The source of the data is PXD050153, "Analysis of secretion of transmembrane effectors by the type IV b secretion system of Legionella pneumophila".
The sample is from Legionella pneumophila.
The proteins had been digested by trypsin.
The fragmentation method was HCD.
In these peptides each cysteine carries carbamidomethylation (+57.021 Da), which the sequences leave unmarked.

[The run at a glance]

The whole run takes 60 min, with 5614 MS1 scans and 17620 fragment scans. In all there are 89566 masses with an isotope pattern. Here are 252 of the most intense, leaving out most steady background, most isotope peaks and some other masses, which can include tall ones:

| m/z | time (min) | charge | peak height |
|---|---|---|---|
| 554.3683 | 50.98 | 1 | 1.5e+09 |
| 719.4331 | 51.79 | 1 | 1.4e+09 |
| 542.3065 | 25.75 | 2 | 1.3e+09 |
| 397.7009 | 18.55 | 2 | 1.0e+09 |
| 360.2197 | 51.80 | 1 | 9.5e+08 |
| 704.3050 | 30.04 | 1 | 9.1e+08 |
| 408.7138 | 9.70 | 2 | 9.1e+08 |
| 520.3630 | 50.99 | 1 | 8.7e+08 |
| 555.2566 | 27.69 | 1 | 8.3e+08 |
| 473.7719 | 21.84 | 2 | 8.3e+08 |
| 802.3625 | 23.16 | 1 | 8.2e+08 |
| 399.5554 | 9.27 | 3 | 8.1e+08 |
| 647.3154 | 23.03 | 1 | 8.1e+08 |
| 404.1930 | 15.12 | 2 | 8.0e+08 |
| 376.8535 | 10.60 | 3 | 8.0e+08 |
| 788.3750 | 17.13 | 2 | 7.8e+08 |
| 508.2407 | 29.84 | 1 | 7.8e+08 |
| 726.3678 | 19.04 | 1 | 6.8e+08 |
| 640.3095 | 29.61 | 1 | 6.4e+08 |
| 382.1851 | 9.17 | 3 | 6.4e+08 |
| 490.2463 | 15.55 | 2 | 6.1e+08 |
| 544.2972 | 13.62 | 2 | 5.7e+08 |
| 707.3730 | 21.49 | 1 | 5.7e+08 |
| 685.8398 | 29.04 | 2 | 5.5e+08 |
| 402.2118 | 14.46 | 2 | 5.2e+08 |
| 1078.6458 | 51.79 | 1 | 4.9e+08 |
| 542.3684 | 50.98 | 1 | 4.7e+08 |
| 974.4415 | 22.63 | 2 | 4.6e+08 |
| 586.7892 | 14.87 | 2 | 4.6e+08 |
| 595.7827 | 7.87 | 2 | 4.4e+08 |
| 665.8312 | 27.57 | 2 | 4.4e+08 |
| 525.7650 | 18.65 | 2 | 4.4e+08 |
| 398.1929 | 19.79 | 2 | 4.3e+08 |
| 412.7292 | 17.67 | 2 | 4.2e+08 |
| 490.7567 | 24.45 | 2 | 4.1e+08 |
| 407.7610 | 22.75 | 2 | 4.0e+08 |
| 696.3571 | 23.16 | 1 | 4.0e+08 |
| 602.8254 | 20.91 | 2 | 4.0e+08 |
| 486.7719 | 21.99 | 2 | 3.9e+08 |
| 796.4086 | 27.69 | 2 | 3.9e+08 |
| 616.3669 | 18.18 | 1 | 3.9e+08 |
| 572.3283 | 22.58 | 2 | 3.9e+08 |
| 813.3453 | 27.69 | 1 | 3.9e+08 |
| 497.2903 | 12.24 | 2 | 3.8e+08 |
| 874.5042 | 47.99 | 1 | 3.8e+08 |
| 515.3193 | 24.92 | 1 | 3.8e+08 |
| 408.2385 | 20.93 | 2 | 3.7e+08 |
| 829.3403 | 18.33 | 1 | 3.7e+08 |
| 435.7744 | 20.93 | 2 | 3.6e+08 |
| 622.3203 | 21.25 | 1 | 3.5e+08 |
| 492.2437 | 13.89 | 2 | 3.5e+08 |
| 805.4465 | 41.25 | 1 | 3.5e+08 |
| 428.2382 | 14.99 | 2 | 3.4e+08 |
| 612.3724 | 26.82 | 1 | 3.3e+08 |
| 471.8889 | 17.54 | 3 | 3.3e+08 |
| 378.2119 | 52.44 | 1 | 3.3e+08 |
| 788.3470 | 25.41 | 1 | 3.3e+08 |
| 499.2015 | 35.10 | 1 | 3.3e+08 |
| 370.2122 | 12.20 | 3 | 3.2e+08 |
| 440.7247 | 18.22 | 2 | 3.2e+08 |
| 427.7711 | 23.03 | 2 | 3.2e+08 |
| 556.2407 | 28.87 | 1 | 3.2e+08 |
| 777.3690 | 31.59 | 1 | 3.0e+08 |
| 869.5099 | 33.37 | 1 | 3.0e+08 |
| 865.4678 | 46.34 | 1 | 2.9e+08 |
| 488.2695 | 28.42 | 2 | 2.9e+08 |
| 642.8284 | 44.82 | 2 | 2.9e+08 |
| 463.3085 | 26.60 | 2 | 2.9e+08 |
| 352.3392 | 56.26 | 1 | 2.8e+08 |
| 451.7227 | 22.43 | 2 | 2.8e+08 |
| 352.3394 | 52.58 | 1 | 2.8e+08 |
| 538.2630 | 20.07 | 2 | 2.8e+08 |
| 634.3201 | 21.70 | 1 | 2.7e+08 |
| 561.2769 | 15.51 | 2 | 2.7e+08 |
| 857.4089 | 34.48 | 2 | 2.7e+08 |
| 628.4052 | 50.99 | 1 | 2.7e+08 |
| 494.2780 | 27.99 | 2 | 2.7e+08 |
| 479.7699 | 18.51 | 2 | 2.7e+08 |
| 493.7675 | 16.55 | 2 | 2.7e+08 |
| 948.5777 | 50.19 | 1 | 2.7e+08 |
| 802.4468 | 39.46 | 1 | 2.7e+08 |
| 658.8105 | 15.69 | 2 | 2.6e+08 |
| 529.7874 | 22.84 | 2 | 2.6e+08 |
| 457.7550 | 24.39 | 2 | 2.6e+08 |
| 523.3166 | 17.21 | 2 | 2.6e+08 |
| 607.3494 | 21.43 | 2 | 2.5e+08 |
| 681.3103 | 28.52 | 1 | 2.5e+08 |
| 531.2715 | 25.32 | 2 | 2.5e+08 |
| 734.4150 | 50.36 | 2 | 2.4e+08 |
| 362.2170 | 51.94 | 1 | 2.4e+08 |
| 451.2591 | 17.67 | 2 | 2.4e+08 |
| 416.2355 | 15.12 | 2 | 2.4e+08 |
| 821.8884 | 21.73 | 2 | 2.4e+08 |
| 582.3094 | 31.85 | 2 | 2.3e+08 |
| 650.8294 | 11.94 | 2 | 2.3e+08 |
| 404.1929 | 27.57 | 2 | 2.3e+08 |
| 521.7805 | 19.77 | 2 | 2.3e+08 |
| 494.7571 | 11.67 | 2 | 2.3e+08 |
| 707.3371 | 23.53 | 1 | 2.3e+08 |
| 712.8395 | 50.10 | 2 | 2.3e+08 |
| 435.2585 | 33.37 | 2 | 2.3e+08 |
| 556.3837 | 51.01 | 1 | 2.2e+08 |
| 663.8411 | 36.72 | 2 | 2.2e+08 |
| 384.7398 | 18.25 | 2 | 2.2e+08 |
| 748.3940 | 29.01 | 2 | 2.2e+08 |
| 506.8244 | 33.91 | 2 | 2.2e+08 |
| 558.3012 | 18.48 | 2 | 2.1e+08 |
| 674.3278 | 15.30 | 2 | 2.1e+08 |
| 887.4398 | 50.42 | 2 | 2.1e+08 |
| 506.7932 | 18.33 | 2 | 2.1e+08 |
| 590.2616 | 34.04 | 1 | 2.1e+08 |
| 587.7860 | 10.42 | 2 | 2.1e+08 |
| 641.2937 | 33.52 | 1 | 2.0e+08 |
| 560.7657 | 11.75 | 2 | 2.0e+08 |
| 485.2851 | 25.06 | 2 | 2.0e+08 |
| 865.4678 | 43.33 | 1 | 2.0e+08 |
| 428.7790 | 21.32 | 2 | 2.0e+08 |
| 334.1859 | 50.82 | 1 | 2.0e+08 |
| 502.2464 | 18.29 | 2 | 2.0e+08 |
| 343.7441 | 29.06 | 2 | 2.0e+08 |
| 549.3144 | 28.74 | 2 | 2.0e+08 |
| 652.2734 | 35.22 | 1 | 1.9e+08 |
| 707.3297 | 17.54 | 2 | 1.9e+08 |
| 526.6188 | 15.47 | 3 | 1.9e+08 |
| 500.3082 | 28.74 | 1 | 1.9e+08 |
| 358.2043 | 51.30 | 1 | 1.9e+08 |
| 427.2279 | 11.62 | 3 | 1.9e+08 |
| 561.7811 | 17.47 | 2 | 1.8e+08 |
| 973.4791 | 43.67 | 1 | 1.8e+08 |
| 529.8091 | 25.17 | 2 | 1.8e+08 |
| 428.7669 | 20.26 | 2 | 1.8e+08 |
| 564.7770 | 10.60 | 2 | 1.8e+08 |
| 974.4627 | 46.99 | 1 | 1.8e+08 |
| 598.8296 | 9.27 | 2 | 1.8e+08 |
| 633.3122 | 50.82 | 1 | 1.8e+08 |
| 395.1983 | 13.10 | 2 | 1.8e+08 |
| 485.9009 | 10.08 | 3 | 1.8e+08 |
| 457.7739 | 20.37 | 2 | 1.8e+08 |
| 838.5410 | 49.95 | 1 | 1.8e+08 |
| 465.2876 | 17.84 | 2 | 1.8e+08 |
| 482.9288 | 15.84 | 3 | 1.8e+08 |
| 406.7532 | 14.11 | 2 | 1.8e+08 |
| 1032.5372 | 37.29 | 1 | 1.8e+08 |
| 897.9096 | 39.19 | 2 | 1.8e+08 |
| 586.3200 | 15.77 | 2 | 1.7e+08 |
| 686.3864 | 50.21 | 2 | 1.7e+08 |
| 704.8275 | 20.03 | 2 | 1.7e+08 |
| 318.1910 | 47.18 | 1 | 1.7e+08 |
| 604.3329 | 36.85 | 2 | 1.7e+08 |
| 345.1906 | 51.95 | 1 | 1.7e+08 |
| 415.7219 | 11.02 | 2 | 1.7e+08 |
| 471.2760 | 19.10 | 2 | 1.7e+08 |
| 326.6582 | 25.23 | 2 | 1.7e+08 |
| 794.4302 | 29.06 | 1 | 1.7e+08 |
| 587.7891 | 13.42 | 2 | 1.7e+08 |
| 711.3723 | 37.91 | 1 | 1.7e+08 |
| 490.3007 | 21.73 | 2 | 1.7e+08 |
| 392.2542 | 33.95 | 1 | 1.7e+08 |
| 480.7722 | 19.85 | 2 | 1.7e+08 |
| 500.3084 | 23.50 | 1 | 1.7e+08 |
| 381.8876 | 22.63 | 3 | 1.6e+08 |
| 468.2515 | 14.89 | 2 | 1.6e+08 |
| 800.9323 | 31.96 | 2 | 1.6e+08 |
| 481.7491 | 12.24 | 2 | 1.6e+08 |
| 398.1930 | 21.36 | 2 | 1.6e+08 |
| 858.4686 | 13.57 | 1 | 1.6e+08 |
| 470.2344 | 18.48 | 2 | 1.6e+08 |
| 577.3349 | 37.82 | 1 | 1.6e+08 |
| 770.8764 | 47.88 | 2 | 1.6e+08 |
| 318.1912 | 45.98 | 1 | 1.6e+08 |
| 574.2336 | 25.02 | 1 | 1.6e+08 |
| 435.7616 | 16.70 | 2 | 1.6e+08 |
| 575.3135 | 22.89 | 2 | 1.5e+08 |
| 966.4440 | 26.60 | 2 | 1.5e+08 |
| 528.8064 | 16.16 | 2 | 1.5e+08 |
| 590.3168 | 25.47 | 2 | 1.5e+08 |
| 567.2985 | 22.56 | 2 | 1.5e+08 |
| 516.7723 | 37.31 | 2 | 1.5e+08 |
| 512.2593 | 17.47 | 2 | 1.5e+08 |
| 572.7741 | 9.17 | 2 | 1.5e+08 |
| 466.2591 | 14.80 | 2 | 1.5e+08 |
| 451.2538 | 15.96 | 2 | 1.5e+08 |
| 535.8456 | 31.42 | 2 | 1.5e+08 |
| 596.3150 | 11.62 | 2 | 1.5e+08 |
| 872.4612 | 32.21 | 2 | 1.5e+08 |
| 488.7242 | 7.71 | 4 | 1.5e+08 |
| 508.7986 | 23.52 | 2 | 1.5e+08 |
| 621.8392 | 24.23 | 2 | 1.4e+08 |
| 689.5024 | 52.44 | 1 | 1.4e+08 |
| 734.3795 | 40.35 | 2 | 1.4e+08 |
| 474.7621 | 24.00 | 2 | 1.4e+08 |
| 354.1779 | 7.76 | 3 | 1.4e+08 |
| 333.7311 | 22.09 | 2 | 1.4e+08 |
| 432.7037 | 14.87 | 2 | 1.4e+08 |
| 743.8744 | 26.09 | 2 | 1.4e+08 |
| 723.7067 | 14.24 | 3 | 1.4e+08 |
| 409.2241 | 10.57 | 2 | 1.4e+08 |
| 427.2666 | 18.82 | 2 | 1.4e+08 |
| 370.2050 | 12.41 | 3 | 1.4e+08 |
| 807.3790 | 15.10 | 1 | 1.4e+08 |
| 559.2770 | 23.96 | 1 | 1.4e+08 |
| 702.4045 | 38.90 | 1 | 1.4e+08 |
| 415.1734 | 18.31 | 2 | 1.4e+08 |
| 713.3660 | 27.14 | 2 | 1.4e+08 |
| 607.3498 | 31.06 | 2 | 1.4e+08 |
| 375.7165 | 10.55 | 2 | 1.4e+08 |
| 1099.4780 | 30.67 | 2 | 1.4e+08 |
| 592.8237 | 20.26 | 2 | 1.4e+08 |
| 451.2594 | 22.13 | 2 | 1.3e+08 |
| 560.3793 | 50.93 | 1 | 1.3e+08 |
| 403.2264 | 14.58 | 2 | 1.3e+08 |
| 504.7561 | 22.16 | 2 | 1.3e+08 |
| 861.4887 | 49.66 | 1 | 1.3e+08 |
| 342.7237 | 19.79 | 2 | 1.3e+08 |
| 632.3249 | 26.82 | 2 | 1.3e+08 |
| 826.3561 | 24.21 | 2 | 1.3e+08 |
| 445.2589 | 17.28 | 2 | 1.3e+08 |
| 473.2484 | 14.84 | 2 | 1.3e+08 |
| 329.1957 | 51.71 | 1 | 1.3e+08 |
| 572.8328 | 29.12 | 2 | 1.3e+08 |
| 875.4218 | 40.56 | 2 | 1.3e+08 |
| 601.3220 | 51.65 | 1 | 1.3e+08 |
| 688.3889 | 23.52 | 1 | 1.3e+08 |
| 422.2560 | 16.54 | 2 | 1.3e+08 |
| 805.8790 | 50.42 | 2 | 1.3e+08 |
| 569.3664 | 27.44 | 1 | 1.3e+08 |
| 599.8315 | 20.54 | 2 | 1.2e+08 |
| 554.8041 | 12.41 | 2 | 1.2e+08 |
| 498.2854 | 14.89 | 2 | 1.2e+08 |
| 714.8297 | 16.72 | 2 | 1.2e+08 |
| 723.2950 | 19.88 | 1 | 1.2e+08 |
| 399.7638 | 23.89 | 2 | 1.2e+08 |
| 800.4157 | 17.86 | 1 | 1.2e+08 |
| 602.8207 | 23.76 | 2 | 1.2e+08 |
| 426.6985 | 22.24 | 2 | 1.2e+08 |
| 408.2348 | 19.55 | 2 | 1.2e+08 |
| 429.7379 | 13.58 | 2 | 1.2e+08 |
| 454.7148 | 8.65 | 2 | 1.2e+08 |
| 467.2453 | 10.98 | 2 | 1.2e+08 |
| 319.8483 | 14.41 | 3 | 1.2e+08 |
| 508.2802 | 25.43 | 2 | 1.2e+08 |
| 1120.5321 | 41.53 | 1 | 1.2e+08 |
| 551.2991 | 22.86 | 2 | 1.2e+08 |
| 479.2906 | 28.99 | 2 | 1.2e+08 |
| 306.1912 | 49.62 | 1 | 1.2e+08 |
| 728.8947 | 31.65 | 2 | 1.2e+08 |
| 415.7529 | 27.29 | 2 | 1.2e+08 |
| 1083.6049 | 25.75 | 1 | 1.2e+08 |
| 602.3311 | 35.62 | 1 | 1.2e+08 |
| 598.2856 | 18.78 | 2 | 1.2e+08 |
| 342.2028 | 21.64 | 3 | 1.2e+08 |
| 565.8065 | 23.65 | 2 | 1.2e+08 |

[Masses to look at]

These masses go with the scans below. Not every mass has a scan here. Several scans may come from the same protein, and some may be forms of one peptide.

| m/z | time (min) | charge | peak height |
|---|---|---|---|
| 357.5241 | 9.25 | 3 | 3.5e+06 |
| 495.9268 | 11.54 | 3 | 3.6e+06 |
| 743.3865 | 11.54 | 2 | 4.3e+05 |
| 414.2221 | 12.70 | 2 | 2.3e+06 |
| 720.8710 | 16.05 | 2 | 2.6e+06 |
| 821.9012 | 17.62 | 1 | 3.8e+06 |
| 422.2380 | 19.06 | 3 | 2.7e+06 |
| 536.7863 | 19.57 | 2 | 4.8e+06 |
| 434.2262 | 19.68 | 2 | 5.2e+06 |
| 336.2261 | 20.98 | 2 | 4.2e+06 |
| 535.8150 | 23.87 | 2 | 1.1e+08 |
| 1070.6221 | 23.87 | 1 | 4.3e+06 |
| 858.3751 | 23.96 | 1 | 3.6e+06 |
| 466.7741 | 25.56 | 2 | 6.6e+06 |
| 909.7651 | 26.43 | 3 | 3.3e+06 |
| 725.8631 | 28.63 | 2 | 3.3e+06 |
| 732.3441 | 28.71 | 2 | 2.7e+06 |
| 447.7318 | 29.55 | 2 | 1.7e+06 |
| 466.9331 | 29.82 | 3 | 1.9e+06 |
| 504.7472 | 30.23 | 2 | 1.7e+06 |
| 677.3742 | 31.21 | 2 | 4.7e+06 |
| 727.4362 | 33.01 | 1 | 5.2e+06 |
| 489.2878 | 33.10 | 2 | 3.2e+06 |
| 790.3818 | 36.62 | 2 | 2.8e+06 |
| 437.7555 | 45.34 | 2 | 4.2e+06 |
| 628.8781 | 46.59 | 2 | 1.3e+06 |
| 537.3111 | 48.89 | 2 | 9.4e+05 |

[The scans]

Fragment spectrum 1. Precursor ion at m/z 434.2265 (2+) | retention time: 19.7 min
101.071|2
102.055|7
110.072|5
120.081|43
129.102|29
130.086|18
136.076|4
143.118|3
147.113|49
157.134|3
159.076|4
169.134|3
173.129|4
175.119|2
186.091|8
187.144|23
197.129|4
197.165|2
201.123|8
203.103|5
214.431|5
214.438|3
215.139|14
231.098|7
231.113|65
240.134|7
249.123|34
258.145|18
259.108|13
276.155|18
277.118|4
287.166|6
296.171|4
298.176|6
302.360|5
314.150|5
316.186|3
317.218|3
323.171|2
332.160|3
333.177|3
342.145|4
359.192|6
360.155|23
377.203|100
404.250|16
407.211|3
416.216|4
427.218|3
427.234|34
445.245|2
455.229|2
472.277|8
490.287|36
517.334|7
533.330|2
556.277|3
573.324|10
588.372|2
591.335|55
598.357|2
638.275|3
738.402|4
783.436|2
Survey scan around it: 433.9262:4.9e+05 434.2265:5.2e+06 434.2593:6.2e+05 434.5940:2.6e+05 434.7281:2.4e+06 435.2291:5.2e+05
Potential peptides: {"EFTLTEK": 0.99}
Protein: LssY-like C-terminal domain-containing protein (JBJ86_03305, A0AAN5PFB9)
Matched peaks:
mz,ion
147.113,y1
276.155,y2
377.203,y3
490.287,y4
591.335,y5
296.171,y5²⁺
738.402,y6
277.118,b2
129.102,y1-H2O
130.086,y1-NH3
258.145,y2-H2O
359.192,y3-H2O
472.277,y4-H2O
573.324,y5-H2O
287.166,y5-H2O²⁺
259.108,b2-H2O
360.155,b3-H2O
102.055,a1
249.123,a2
187.144,internal TL-CO
197.129,internal TL-H2O
203.103,internal TE-CO
215.139,internal TL
231.098,internal TE
298.176,internal TLT-H2O
316.186,internal TLT
120.081,imm(F)

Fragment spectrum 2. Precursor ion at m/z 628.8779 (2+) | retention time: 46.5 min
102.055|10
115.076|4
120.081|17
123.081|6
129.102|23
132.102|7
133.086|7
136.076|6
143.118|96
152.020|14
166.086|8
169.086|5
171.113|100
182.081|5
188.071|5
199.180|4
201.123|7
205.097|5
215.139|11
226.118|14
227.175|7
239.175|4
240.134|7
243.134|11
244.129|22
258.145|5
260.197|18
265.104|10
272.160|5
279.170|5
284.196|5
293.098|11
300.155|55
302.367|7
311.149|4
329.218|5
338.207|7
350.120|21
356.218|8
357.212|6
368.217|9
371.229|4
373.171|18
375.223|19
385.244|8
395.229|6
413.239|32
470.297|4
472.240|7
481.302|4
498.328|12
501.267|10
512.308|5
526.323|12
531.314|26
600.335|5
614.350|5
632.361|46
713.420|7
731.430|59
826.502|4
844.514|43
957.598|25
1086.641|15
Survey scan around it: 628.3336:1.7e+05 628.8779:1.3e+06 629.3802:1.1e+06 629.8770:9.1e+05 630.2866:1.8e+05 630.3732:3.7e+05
Potential peptides: {"GLELLVTGVDKL": 0.99}
Protein: Flagellar motor protein (JBK99_00775, A0AAN5SV43)
Matched peaks:
mz,ion
132.102,y1
260.197,y2
375.223,y3
531.314,y5
632.361,y6
731.430,y7
844.514,y8
957.598,y9
1086.641,y10
171.113,b2
300.155,b3
413.239,b4
526.323,b5
357.212,y3-H2O
614.350,y6-H2O
713.420,y7-H2O
826.502,y8-H2O
470.297,y9-H2O²⁺
395.229,b4-H2O
143.118,a2
272.160,a3
385.244,a4
498.328,a5
199.180,internal LL-CO
201.123,internal VT
215.139,internal LE-CO
227.175,internal LL
240.134,internal VTG-H2O
243.134,internal LE
244.129,internal DK
258.145,internal VTG
338.207,internal LEL-H2O
356.218,internal LEL
371.229,internal LVTG
373.171,internal TGVD
102.055,imm(E)

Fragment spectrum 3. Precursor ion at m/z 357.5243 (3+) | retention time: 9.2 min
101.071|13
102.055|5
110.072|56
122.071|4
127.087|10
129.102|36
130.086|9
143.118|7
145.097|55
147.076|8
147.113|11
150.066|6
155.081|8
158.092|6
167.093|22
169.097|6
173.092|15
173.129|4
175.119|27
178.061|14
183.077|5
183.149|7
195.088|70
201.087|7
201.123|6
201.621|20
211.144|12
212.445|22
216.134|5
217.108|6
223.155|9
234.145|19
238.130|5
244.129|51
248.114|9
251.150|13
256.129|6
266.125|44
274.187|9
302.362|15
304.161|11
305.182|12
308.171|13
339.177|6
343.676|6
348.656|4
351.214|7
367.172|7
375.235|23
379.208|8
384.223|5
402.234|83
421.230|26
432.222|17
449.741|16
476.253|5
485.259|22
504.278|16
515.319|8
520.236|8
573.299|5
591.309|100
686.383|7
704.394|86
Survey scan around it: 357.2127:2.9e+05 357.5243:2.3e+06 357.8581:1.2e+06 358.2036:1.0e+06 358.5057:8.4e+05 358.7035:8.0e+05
Potential peptides: {"TAGHLSETVR": 0.99}
Protein: GTP pyrophosphokinase (C3928_07335, A0A2S6EZH1)
Matched peaks:
mz,ion
175.119,y1
274.187,y2
375.235,y3
504.278,y4
591.309,y5
704.394,y6
421.230,y7²⁺
449.741,y8²⁺
485.259,y9²⁺
173.092,b2
367.172,b4
158.092,y1-NH3
244.129,y4-NH3²⁺
573.299,y5-H2O
686.383,y6-H2O
476.253,y9-H2O²⁺
155.081,b2-H2O
145.097,a2
339.177,a4
167.093,internal GH-CO
173.129,internal LS-CO
195.088,internal GH
201.123,internal LS
223.155,internal HL-CO
251.150,internal HL
266.125,internal AGH
308.171,internal GHL
379.208,internal AGHL
102.055,imm(E)
110.072,imm(H)

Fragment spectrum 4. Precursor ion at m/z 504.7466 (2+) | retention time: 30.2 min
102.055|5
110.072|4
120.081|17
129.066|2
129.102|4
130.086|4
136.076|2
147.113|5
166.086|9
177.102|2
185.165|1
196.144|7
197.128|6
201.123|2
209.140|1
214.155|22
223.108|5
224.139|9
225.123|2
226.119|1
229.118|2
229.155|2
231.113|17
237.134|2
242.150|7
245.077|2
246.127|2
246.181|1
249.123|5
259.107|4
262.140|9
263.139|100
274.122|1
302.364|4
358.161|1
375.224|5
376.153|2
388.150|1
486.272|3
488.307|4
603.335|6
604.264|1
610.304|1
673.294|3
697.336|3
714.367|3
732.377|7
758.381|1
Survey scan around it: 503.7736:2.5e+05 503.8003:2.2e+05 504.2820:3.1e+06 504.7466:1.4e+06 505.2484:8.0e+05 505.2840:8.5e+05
Potential peptides: {"EFEDLLDK": 0.99}
Protein: Sensory box protein (cph2_5, A0A378K782)
Matched peaks:
mz,ion
147.113,y1
262.140,y2
375.224,y3
488.307,y4
603.335,y5
732.377,y6
129.102,y1-H2O
130.086,y1-NH3
714.367,y6-H2O
259.107,b2-H2O
388.150,b3-H2O
102.055,a1
249.123,a2
358.161,internal EDL
120.081,imm(F)

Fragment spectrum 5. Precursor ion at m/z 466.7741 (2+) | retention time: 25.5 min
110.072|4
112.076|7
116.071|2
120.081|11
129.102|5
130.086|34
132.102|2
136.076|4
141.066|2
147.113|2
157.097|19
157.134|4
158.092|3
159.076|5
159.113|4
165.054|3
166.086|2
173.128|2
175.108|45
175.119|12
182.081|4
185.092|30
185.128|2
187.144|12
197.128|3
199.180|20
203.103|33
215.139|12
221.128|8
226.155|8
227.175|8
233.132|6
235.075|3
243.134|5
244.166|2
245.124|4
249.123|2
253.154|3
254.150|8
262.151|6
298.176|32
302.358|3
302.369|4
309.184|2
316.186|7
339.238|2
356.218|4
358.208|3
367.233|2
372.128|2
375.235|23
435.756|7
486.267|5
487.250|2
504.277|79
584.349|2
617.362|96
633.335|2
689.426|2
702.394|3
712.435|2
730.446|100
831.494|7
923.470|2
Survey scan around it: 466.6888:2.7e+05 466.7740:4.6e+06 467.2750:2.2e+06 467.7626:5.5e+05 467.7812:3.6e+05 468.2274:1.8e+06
Potential peptides: {"TTLIELSR": 0.99}
Protein: Flagellar motor protein (JBK99_00775, A0AAN5SV43)
Matched peaks:
mz,ion
175.119,y1
262.151,y2
375.235,y3
504.277,y4
617.362,y5
309.184,y5²⁺
730.446,y6
831.494,y7
203.103,b2
316.186,b3
158.092,y1-NH3
245.124,y2-NH3
358.208,y3-NH3
486.267,y4-H2O
487.250,y4-NH3
712.435,y6-H2O
185.092,b2-H2O
298.176,b3-H2O
175.108,a2
187.144,internal TL-CO
197.128,internal TL-H2O
199.180,internal LI-CO
215.139,internal TL
227.175,internal LI
243.134,internal IE
356.218,internal LIE

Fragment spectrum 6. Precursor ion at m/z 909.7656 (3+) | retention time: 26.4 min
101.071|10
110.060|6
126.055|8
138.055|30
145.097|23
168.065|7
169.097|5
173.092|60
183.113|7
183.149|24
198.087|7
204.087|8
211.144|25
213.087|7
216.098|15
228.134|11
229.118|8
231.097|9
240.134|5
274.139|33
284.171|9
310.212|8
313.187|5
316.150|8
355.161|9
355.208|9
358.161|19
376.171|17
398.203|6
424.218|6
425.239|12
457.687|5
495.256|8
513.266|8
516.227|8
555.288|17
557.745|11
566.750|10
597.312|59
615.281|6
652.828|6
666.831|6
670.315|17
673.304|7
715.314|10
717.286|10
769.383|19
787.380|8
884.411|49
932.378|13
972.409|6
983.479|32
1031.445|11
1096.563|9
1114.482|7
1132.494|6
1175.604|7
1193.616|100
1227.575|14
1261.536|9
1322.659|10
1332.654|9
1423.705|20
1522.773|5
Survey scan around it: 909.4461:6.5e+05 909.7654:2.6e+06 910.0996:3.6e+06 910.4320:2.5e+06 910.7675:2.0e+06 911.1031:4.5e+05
Potential peptides: {"TATPAADM(ox)SQSQVTEPLVDVDAEAHK": 0.99}
Protein: DUF945 domain-containing protein (JBJ86_06030, A0AAN5PGD9)
Matched peaks:
mz,ion
284.171,y2
355.208,y3
555.288,y5
670.315,y6
769.383,y7
884.411,y8
983.479,y9
1096.563,y10
1193.616,y11
597.312,y11²⁺
1322.659,y12
1423.705,y13
1522.773,y14
1227.575,y23²⁺
173.092,b2
274.139,b3
513.266,b6
1175.604,y11-H2O
652.828,y12-H2O²⁺
424.218,b5-H2O
495.256,b6-H2O
972.409,b10-H2O
145.097,a2
169.097,internal PA
183.149,internal PL-CO
198.087,internal SQ-H2O
211.144,internal PL
213.087,internal TE-H2O
216.098,internal SQ
228.134,internal QV
231.097,internal TE
240.134,internal PAA
310.212,internal PLV
355.161,internal PAAD
425.239,internal PLVD
101.071,imm(Q)

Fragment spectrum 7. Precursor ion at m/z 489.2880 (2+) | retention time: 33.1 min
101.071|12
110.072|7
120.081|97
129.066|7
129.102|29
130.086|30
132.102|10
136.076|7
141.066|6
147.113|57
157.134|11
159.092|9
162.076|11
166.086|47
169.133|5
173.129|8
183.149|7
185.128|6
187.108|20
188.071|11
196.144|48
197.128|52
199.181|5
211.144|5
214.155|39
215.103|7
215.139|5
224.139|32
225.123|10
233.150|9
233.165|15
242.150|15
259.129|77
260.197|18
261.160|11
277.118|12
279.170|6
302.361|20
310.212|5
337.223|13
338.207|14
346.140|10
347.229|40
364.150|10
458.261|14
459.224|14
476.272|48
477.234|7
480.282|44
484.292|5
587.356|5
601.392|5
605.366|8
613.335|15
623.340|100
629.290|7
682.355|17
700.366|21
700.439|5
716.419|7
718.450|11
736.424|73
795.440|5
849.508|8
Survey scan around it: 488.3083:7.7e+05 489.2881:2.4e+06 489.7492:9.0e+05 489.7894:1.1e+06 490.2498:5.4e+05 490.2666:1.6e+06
Potential peptides: {"QLLFESIK": 0.99}
Protein: DUF945 domain-containing protein (JBJ86_06030, A0AAN5PGD9)
Matched peaks:
mz,ion
147.113,y1
260.197,y2
347.229,y3
476.272,y4
623.340,y5
736.424,y6
849.508,y7
242.150,b2
129.102,y1-H2O
130.086,y1-NH3
458.261,y4-H2O
224.139,b2-H2O
225.123,b2-NH3
337.223,b3-H2O
338.207,b3-NH3
484.292,b4-H2O
613.335,b5-H2O
700.366,b6-H2O
101.071,a1
214.155,a2
480.282,prec-H2O²⁺
233.165,internal LF-CO
261.160,internal LF
277.118,internal FE
346.140,internal FES-H2O
364.150,internal FES
477.234,internal LFES
120.081,imm(F)

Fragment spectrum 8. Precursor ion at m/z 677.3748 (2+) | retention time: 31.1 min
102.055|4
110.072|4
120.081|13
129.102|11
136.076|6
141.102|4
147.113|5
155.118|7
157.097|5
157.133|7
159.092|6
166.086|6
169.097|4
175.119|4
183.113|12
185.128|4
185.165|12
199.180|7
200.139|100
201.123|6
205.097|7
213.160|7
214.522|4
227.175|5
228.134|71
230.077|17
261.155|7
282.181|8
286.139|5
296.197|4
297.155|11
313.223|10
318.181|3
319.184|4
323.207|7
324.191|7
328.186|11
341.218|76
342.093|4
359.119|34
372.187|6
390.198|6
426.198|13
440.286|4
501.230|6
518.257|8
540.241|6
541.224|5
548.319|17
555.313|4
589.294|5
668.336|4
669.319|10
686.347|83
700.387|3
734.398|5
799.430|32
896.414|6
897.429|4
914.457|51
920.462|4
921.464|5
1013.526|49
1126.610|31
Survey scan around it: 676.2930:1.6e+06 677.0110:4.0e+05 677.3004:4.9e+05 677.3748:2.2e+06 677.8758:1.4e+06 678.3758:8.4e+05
Potential peptides: {"NLLVDLPAQENK": 0.99}
Protein: DUF945 domain-containing protein (JBJ86_06030, A0AAN5PGD9)
Matched peaks:
mz,ion
147.113,y1
261.155,y2
390.198,y3
518.257,y4
589.294,y5
686.347,y6
799.430,y7
914.457,y8
1013.526,y9
1126.610,y10
228.134,b2
341.218,b3
440.286,b4
555.313,b5
129.102,y1-H2O
372.187,y3-H2O
501.230,y4-NH3
668.336,y6-H2O
669.319,y6-NH3
897.429,y8-NH3
323.207,b3-H2O
324.191,b3-NH3
200.139,a2
313.223,a3
141.102,internal PA-CO
169.097,internal PA
185.165,internal LV-CO
199.180,internal LL-CO
213.160,internal LV
227.175,internal LL
282.181,internal LPA
297.155,internal PAQ
328.186,internal LVD
426.198,internal PAQE
540.241,internal PAQEN
102.055,imm(E)

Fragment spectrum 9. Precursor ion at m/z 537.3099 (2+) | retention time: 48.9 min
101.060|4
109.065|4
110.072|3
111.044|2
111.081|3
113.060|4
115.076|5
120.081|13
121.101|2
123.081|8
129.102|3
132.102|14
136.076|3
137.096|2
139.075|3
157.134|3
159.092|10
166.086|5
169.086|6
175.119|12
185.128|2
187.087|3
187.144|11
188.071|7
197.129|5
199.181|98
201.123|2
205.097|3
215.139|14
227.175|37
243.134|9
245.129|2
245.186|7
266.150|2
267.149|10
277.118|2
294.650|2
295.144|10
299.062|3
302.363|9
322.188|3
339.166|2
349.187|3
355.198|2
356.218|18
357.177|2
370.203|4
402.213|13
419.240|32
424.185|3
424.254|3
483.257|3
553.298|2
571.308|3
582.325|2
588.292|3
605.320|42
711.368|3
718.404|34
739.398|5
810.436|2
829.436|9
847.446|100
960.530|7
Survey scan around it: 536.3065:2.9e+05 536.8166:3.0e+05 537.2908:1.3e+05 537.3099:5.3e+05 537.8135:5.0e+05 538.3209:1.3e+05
Potential peptides: {"LIEIWPFR": 0.99}
Protein: LssY-like C-terminal domain-containing protein (JBJ86_03305, A0AAN5PFB9)
Matched peaks:
mz,ion
175.119,y1
322.188,y2
419.240,y3
605.320,y4
718.404,y5
847.446,y6
960.530,y7
227.175,b2
356.218,b3
402.213,y3-NH3
588.292,y4-NH3
294.650,y4-NH3²⁺
829.436,y6-H2O
199.181,a2
215.139,internal IE-CO
243.134,internal IE
245.129,internal PF
120.081,imm(F)
159.092,imm(W)

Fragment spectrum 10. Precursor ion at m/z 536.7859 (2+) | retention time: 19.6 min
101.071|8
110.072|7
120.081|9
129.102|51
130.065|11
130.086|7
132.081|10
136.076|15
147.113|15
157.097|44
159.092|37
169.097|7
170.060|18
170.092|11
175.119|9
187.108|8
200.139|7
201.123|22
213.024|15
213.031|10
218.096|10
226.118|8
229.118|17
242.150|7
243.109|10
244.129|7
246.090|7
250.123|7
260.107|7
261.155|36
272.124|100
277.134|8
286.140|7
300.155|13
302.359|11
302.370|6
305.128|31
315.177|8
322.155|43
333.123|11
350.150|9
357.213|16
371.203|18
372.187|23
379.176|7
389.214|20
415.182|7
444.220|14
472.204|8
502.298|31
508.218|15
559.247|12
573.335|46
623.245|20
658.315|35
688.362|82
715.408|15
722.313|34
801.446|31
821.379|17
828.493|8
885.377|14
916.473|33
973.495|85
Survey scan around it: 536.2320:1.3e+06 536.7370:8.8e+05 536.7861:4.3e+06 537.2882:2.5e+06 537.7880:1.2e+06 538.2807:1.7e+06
Potential peptides: {"VGDLDALQNK": 0.99}
Protein: LssY-like C-terminal domain-containing protein (JBJ86_03305, A0AAN5PFB9)
Matched peaks:
mz,ion
147.113,y1
261.155,y2
389.214,y3
502.298,y4
573.335,y5
688.362,y6
801.446,y7
916.473,y8
973.495,y9
157.097,b2
272.124,b3
130.086,y1-NH3
371.203,y3-H2O
372.187,y3-NH3
129.102,a2
244.129,a3
201.123,internal DL-CO
229.118,internal DL
242.150,internal LQ
243.109,internal QN
286.140,internal GDL
300.155,internal LDA
415.182,internal DLDA
101.071,imm(Q)

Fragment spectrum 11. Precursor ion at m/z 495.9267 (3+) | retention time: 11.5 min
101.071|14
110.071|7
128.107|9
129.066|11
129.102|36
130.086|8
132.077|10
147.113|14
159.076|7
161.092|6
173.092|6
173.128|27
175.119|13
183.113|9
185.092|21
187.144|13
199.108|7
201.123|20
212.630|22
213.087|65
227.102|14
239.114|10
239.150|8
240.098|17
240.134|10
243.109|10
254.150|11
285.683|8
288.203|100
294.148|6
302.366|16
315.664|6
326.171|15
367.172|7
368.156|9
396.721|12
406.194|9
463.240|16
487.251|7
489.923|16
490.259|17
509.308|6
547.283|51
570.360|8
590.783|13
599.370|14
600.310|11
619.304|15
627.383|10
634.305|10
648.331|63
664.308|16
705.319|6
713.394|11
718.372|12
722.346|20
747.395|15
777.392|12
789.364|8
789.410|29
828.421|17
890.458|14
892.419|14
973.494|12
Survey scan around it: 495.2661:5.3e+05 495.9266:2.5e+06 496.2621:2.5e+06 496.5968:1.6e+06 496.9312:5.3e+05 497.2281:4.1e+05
Potential peptides: {"QQQKPEVTGSDLR": 0.99}
Protein: GTP pyrophosphokinase (C3928_07335, A0A2S6EZH1)
Matched peaks:
mz,ion
175.119,y1
288.203,y2
490.259,y4
547.283,y5
648.331,y6
747.395,y7
973.494,y9
487.251,y9²⁺
315.664,y6-H2O²⁺
239.114,b2-H2O
240.098,b2-NH3
367.172,b3-H2O
368.156,b3-NH3
722.346,b6-NH3
590.783,b11-H2O²⁺
101.071,a1
489.923,prec-H2O³⁺
326.171,internal PEV

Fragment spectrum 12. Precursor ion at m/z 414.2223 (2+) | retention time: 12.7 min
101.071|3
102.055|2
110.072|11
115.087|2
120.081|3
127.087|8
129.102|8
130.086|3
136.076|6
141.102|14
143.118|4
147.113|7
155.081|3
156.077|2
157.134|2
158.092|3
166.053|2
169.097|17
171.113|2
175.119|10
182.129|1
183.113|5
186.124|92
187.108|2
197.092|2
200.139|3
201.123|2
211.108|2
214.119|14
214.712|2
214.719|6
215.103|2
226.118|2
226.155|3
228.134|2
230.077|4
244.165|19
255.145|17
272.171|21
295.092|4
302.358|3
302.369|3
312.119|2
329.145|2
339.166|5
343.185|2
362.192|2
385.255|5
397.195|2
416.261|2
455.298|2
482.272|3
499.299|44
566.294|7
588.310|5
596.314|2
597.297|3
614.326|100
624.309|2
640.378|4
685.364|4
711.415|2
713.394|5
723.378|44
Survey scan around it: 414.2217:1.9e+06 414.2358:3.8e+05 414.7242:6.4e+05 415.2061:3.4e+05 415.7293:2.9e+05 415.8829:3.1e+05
Potential peptides: {"NVDNIPR": 0.99}
Protein: DUF945 domain-containing protein (JBJ86_06030, A0AAN5PGD9)
Matched peaks:
mz,ion
175.119,y1
272.171,y2
385.255,y3
499.299,y4
614.326,y5
713.394,y6
214.119,b2
329.145,b3
158.092,y1-NH3
255.145,y2-NH3
482.272,y4-NH3
596.314,y5-H2O
597.297,y5-NH3
197.092,b2-NH3
312.119,b3-NH3
186.124,a2
187.108,internal VD-CO
200.139,internal NI-CO
215.103,internal VD
228.134,internal NI
230.077,internal DN

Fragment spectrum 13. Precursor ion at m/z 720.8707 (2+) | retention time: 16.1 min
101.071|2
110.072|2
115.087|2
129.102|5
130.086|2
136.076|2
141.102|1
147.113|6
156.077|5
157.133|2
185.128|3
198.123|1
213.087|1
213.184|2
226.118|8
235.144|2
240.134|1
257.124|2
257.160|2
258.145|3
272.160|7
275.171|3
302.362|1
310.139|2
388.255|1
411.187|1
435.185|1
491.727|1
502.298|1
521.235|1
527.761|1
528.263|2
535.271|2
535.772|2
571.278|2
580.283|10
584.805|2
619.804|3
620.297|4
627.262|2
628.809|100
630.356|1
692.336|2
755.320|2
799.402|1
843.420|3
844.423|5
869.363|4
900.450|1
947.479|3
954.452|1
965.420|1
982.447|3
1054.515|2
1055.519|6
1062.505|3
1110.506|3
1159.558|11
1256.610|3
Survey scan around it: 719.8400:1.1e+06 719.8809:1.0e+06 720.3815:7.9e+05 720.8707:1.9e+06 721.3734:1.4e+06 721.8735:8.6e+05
Potential peptides: {"LAPPDTSEQNLQK": 0.99}
Protein: GTP pyrophosphokinase (C3928_07335, A0A2S6EZH1)
Matched peaks:
mz,ion
147.113,y1
275.171,y2
388.255,y3
502.298,y4
630.356,y5
947.479,y8
1062.505,y9
1159.558,y10
580.283,y10²⁺
1256.610,y11
628.809,y11²⁺
185.128,b2
129.102,y1-H2O
130.086,y1-NH3
257.160,y2-H2O
258.145,y2-NH3
571.278,y10-H2O²⁺
619.804,y11-H2O²⁺
620.297,y11-NH3²⁺
157.133,a2
213.087,internal PD
310.139,internal PPD
411.187,internal PPDT
627.262,internal PPDTSE
101.071,imm(Q)

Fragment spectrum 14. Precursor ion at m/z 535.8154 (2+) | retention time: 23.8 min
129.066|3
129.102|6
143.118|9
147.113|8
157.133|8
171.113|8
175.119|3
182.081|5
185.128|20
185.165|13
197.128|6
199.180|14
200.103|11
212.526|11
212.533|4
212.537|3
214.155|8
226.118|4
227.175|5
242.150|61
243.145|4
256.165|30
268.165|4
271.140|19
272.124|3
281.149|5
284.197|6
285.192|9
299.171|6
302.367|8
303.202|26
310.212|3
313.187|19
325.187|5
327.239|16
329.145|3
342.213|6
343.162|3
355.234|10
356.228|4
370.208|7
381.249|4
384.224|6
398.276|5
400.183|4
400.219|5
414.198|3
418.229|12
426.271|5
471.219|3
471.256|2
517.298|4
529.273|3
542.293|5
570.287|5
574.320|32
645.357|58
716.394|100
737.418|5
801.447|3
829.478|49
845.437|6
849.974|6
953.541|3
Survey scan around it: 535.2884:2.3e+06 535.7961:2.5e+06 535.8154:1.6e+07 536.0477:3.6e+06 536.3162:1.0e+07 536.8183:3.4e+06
Potential peptides: {"AGIIAAGVDGVK": 0.99}
Protein: BON domain-containing protein (osmY_2, A0A130QCT0)
Matched peaks:
mz,ion
147.113,y1
303.202,y3
418.229,y4
517.298,y5
574.320,y6
645.357,y7
716.394,y8
829.478,y9
129.066,b2
242.150,b3
355.234,b4
426.271,b5
129.102,y1-H2O
285.192,y3-H2O
400.219,y4-H2O
214.155,a3
327.239,a4
398.276,a5
143.118,internal GI-CO
157.133,internal IA-CO
171.113,internal GI
185.128,internal IA
199.180,internal II-CO
200.103,internal AAG
227.175,internal II
256.165,internal IAA
272.124,internal GVD
284.197,internal GII
299.171,internal AAGV
313.187,internal IAAG
329.145,internal GVDG
343.162,internal AGVD

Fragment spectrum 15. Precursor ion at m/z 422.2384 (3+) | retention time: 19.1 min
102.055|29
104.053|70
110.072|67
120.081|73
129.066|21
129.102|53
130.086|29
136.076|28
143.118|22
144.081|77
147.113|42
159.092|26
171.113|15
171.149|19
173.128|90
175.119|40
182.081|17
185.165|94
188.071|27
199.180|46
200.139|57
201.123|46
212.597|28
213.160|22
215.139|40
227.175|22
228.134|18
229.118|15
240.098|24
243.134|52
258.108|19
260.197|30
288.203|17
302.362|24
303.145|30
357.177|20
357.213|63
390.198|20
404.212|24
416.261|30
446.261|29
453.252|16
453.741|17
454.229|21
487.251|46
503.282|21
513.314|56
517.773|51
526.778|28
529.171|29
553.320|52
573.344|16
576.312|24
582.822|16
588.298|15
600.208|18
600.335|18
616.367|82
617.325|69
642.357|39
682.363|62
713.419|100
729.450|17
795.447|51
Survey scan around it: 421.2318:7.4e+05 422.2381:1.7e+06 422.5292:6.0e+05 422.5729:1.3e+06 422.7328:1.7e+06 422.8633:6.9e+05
Potential peptides: {"IVEQIEHQIR": 0.50, "IVEQLEHQIR": 0.50}
These differ only by I and L, which have the same mass.
Protein: GTP pyrophosphokinase (C3928_07335, A0A2S6EZH1)
Matched peaks, assuming the first:
mz,ion
175.119,y1
288.203,y2
416.261,y3
553.320,y4
682.363,y5
795.447,y6
526.778,y8²⁺
576.312,y9²⁺
213.160,b2
453.252,y7-H2O²⁺
453.741,y7-NH3²⁺
517.773,y8-H2O²⁺
185.165,a2
357.177,internal VEQ
102.055,imm(E)
110.072,imm(H)

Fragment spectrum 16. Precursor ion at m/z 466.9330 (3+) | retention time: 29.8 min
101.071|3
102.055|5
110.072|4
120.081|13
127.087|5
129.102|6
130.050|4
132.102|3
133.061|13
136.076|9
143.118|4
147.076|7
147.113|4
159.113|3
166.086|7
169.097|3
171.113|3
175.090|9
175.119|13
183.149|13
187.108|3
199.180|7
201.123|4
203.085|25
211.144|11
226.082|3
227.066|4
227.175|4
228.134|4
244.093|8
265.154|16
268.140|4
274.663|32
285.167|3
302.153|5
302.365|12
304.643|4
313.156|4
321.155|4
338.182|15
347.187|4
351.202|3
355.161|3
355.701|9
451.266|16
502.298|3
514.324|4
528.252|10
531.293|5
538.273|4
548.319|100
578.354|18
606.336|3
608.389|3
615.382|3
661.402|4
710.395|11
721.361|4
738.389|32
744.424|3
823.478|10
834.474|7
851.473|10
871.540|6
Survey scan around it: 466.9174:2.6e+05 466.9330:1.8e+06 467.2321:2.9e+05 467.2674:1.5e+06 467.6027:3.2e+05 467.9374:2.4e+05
Potential peptides: {"DQQRPLLPLYR": 0.99}
Protein: LssY-like C-terminal domain-containing protein (JBJ86_03305, A0AAN5PFB9)
Matched peaks:
mz,ion
175.119,y1
338.182,y2
451.266,y3
548.319,y4
274.663,y4²⁺
661.402,y5
871.540,y7
514.324,y8²⁺
578.354,y9²⁺
244.093,b2
528.252,b4
313.156,b5²⁺
738.389,b6
851.473,b7
321.155,y2-NH3
531.293,y4-NH3
226.082,b2-H2O
227.066,b2-NH3
304.643,b5-NH3²⁺
721.361,b6-NH3
710.395,a6
823.478,a7
183.149,internal PL-CO
199.180,internal LL-CO
211.144,internal PL
227.175,internal LL
285.167,internal QR
101.071,imm(Q)
136.076,imm(Y)

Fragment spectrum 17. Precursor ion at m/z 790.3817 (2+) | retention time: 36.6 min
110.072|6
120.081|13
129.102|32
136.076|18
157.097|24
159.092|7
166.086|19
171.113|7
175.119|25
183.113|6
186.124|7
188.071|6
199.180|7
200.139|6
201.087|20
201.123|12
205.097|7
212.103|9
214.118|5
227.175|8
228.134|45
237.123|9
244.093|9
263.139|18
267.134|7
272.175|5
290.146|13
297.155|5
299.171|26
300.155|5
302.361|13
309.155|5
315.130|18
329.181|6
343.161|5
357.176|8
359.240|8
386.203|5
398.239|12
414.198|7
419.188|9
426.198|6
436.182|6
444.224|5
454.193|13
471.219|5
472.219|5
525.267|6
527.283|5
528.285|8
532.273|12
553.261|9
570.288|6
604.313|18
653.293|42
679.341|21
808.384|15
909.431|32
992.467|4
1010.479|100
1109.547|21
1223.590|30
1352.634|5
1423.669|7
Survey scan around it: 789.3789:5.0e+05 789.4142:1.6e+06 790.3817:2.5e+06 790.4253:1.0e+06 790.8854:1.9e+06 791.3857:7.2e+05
Potential peptides: {"GVAENVTTEFLEDR": 0.99}
Protein: GTP pyrophosphokinase (C3928_07335, A0A2S6EZH1)
Matched peaks:
mz,ion
175.119,y1
290.146,y2
419.188,y3
532.273,y4
679.341,y5
808.384,y6
909.431,y7
1010.479,y8
1109.547,y9
1223.590,y10
1352.634,y11
1423.669,y12
157.097,b2
228.134,b3
357.176,b4
471.219,b5
570.288,b6
992.467,y8-H2O
454.193,b5-NH3
553.261,b6-NH3
129.102,a2
200.139,a3
329.181,a4
171.113,internal VA
183.113,internal VT-H2O
186.124,internal NV-CO
201.087,internal AE
201.123,internal VT
214.118,internal NV
244.093,internal EN
300.155,internal VAE
315.130,internal AEN
343.161,internal ENV
414.198,internal VAEN
120.081,imm(F)

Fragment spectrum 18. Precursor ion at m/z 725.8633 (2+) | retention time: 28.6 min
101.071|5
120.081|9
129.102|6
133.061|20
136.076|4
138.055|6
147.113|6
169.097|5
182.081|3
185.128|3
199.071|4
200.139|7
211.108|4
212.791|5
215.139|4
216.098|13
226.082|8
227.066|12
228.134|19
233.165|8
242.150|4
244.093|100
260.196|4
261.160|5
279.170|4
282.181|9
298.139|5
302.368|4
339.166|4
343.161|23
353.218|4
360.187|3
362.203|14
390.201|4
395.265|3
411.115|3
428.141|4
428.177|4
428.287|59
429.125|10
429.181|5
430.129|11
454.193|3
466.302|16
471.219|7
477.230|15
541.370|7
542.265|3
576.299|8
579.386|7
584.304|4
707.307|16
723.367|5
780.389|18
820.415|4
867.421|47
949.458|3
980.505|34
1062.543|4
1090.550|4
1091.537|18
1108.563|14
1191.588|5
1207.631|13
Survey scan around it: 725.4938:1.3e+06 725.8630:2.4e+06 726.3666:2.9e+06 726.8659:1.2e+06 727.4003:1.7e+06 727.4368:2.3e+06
Potential peptides: {"DQVQLSGFVDSQK": 0.99}
Protein: BON domain-containing protein (osmY_2, A0A130QCT0)
Matched peaks:
mz,ion
147.113,y1
362.203,y3
477.230,y4
576.299,y5
723.367,y6
780.389,y7
867.421,y8
980.505,y9
1108.563,y10
1207.631,y11
244.093,b2
343.161,b3
471.219,b4
584.304,b5
129.102,y1-H2O
1090.550,y10-H2O
1091.537,y10-NH3
226.082,b2-H2O
227.066,b2-NH3
454.193,b4-NH3
216.098,a2
200.139,internal QV-CO
228.134,internal QV
242.150,internal QL
101.071,imm(Q)
120.081,imm(F)

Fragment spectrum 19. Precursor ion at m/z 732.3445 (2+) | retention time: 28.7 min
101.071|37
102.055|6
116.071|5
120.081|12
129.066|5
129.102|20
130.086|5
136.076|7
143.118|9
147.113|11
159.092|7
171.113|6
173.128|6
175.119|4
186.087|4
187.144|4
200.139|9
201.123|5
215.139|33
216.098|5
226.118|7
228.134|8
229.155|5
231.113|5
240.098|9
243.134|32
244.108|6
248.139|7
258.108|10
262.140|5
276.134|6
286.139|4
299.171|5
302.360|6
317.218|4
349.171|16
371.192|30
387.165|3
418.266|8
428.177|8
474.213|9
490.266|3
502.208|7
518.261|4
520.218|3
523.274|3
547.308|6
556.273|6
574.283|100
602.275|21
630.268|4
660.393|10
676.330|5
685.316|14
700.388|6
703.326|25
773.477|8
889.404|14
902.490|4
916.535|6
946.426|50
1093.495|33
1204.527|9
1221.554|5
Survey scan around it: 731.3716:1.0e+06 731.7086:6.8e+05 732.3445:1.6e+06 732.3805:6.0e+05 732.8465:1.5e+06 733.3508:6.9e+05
Potential peptides: {"LEQFGWEPQSDK": 0.99}
Protein: LssY-like C-terminal domain-containing protein (JBJ86_03305, A0AAN5PFB9)
Matched peaks:
mz,ion
147.113,y1
262.140,y2
349.171,y3
574.283,y5
703.326,y6
889.404,y7
946.426,y8
1093.495,y9
1221.554,y10
243.134,b2
371.192,b3
518.261,b4
129.102,y1-H2O
130.086,y1-NH3
556.273,y5-H2O
685.316,y6-H2O
1204.527,y10-NH3
602.275,y10-H2O²⁺
215.139,a2
490.266,a4
216.098,internal QS
226.118,internal PQ
240.098,internal EQ-H2O
244.108,internal GW
248.139,internal QF-CO
258.108,internal EQ
276.134,internal QF
428.177,internal PQSD
520.218,internal FGWE
101.071,imm(Q)
102.055,imm(E)
120.081,imm(F)
159.092,imm(W)

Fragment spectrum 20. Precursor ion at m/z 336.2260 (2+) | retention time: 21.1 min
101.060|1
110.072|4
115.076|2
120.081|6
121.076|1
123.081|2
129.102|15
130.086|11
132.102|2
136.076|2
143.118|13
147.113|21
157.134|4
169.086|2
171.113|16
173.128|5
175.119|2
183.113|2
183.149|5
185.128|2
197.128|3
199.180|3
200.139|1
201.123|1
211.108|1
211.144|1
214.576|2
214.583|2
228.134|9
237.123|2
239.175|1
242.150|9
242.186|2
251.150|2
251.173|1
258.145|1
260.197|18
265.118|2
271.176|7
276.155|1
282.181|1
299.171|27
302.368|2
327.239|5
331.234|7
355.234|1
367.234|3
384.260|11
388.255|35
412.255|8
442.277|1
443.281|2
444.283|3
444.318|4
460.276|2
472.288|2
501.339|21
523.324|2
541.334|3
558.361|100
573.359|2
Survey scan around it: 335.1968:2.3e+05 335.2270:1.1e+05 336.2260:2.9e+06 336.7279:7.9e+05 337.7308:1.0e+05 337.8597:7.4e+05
Potential peptides: {"LGIGAIK": 0.99}
Protein: GTP pyrophosphokinase (C3928_07335, A0A2S6EZH1)
Matched peaks:
mz,ion
147.113,y1
260.197,y2
331.234,y3
388.255,y4
501.339,y5
251.173,y5²⁺
558.361,y6
171.113,b2
412.255,b5
129.102,y1-H2O
130.086,y1-NH3
242.186,y2-H2O
541.334,y6-NH3
143.118,a2
384.260,a5
157.134,internal AI-CO
185.128,internal AI
228.134,internal GIG
242.150,internal IGA
299.171,internal GIGA
355.234,internal IGAI

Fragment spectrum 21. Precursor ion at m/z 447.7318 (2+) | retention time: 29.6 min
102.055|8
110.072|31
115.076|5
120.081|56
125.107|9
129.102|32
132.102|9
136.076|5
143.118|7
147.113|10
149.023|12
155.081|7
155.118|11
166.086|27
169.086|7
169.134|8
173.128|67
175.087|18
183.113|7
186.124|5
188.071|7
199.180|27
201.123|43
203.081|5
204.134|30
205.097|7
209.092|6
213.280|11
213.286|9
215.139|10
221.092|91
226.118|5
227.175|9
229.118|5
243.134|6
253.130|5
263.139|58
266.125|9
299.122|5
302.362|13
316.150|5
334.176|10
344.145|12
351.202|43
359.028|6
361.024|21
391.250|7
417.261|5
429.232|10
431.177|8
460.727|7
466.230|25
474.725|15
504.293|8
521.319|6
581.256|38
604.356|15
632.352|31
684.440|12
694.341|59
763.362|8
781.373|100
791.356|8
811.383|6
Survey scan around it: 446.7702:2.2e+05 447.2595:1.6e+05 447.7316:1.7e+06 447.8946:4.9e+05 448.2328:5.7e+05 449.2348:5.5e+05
Potential peptides: {"LSLDDFGK": 0.99}
Protein: Sensory box protein (cph2_5, A0A378K782)
Matched peaks:
mz,ion
147.113,y1
204.134,y2
351.202,y3
466.230,y4
581.256,y5
694.341,y6
781.373,y7
201.123,b2
429.232,b4
129.102,y1-H2O
186.124,y2-H2O
334.176,y3-NH3
763.362,y7-H2O
183.113,b2-H2O
173.128,a2
205.097,internal FG
229.118,internal LD
316.150,internal SLD
344.145,internal LDD
431.177,internal SLDD
120.081,imm(F)

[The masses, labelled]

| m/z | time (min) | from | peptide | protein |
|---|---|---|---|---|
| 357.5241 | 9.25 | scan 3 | TAGHLSETVR | GTP pyrophosphokinase (A0A2S6EZH1) |
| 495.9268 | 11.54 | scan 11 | QQQKPEVTGSDLR | GTP pyrophosphokinase (A0A2S6EZH1) |
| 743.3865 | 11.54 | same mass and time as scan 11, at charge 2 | QQQKPEVTGSDLR | GTP pyrophosphokinase (A0A2S6EZH1) |
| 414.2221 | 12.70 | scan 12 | NVDNIPR | DUF945 domain-containing protein (A0AAN5PGD9) |
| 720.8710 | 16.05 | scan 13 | LAPPDTSEQNLQK | GTP pyrophosphokinase (A0A2S6EZH1) |
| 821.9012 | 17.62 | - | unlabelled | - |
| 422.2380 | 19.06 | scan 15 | IVEQIEHQIR (I or L uncertain) | GTP pyrophosphokinase (A0A2S6EZH1) |
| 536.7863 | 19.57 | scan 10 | VGDLDALQNK | LssY-like C-terminal domain-containing protein (A0AAN5PFB9) |
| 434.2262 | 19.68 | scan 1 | EFTLTEK | LssY-like C-terminal domain-containing protein (A0AAN5PFB9) |
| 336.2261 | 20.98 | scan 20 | LGIGAIK | GTP pyrophosphokinase (A0A2S6EZH1) |
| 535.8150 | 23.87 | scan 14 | AGIIAAGVDGVK | BON domain-containing protein (A0A130QCT0) |
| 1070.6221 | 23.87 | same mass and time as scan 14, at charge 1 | AGIIAAGVDGVK | BON domain-containing protein (A0A130QCT0) |
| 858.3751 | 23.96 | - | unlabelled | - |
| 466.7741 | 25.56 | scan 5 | TTLIELSR | Flagellar motor protein (A0AAN5SV43) |
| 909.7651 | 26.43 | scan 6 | TATPAADM(ox)SQSQVTEPLVDVDAEAHK | DUF945 domain-containing protein (A0AAN5PGD9) |
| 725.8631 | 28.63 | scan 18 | DQVQLSGFVDSQK | BON domain-containing protein (A0A130QCT0) |
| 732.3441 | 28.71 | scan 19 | LEQFGWEPQSDK | LssY-like C-terminal domain-containing protein (A0AAN5PFB9) |
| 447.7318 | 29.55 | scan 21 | LSLDDFGK | Sensory box protein (A0A378K782) |
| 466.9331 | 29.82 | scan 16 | DQQRPLLPLYR | LssY-like C-terminal domain-containing protein (A0AAN5PFB9) |
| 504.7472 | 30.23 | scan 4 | EFEDLLDK | Sensory box protein (A0A378K782) |
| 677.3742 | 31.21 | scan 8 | NLLVDLPAQENK | DUF945 domain-containing protein (A0AAN5PGD9) |
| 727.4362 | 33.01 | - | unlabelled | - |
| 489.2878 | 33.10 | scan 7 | QLLFESIK | DUF945 domain-containing protein (A0AAN5PGD9) |
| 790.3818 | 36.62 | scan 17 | GVAENVTTEFLEDR | GTP pyrophosphokinase (A0A2S6EZH1) |
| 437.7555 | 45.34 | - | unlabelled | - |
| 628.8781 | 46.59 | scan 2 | GLELLVTGVDKL | Flagellar motor protein (A0AAN5SV43) |
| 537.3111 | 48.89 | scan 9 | LIEIWPFR | LssY-like C-terminal domain-containing protein (A0AAN5PFB9) |

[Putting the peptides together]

- Scans 1, 9, 10, 16 and 19: 5 peptides of LssY-like C-terminal domain-containing protein (JBJ86_03305, A0AAN5PFB9). These scans cover residues 91-98, 490-496, 500-510 and 526-547 of its 678 residues.
- Scans 2 and 5: 2 peptides of Flagellar motor protein (JBK99_00775, A0AAN5SV43). These scans cover residues 79-86 and 111-122 of its 257 residues.
- Scans 3, 11, 13, 15, 17 and 20: 6 peptides of GTP pyrophosphokinase (C3928_07335, A0A2S6EZH1). These scans cover residues 166-175, 193-199, 236-245, 395-408, 562-574 and 578-590 of its 734 residues.
- Scans 4 and 21: 2 peptides of Sensory box protein (cph2_5, A0A378K782). These scans cover residues 337-344 and 649-656 of its 768 residues.
- Scans 6, 7, 8 and 12: 4 peptides of DUF945 domain-containing protein (JBJ86_06030, A0AAN5PGD9). These scans cover residues 33-39, 62-73, 367-374 and 377-402 of its 448 residues.
- Scans 14 and 18: 2 peptides of BON domain-containing protein (osmY_2, A0A130QCT0). These scans cover residues 64-76 and 81-92 of its 103 residues.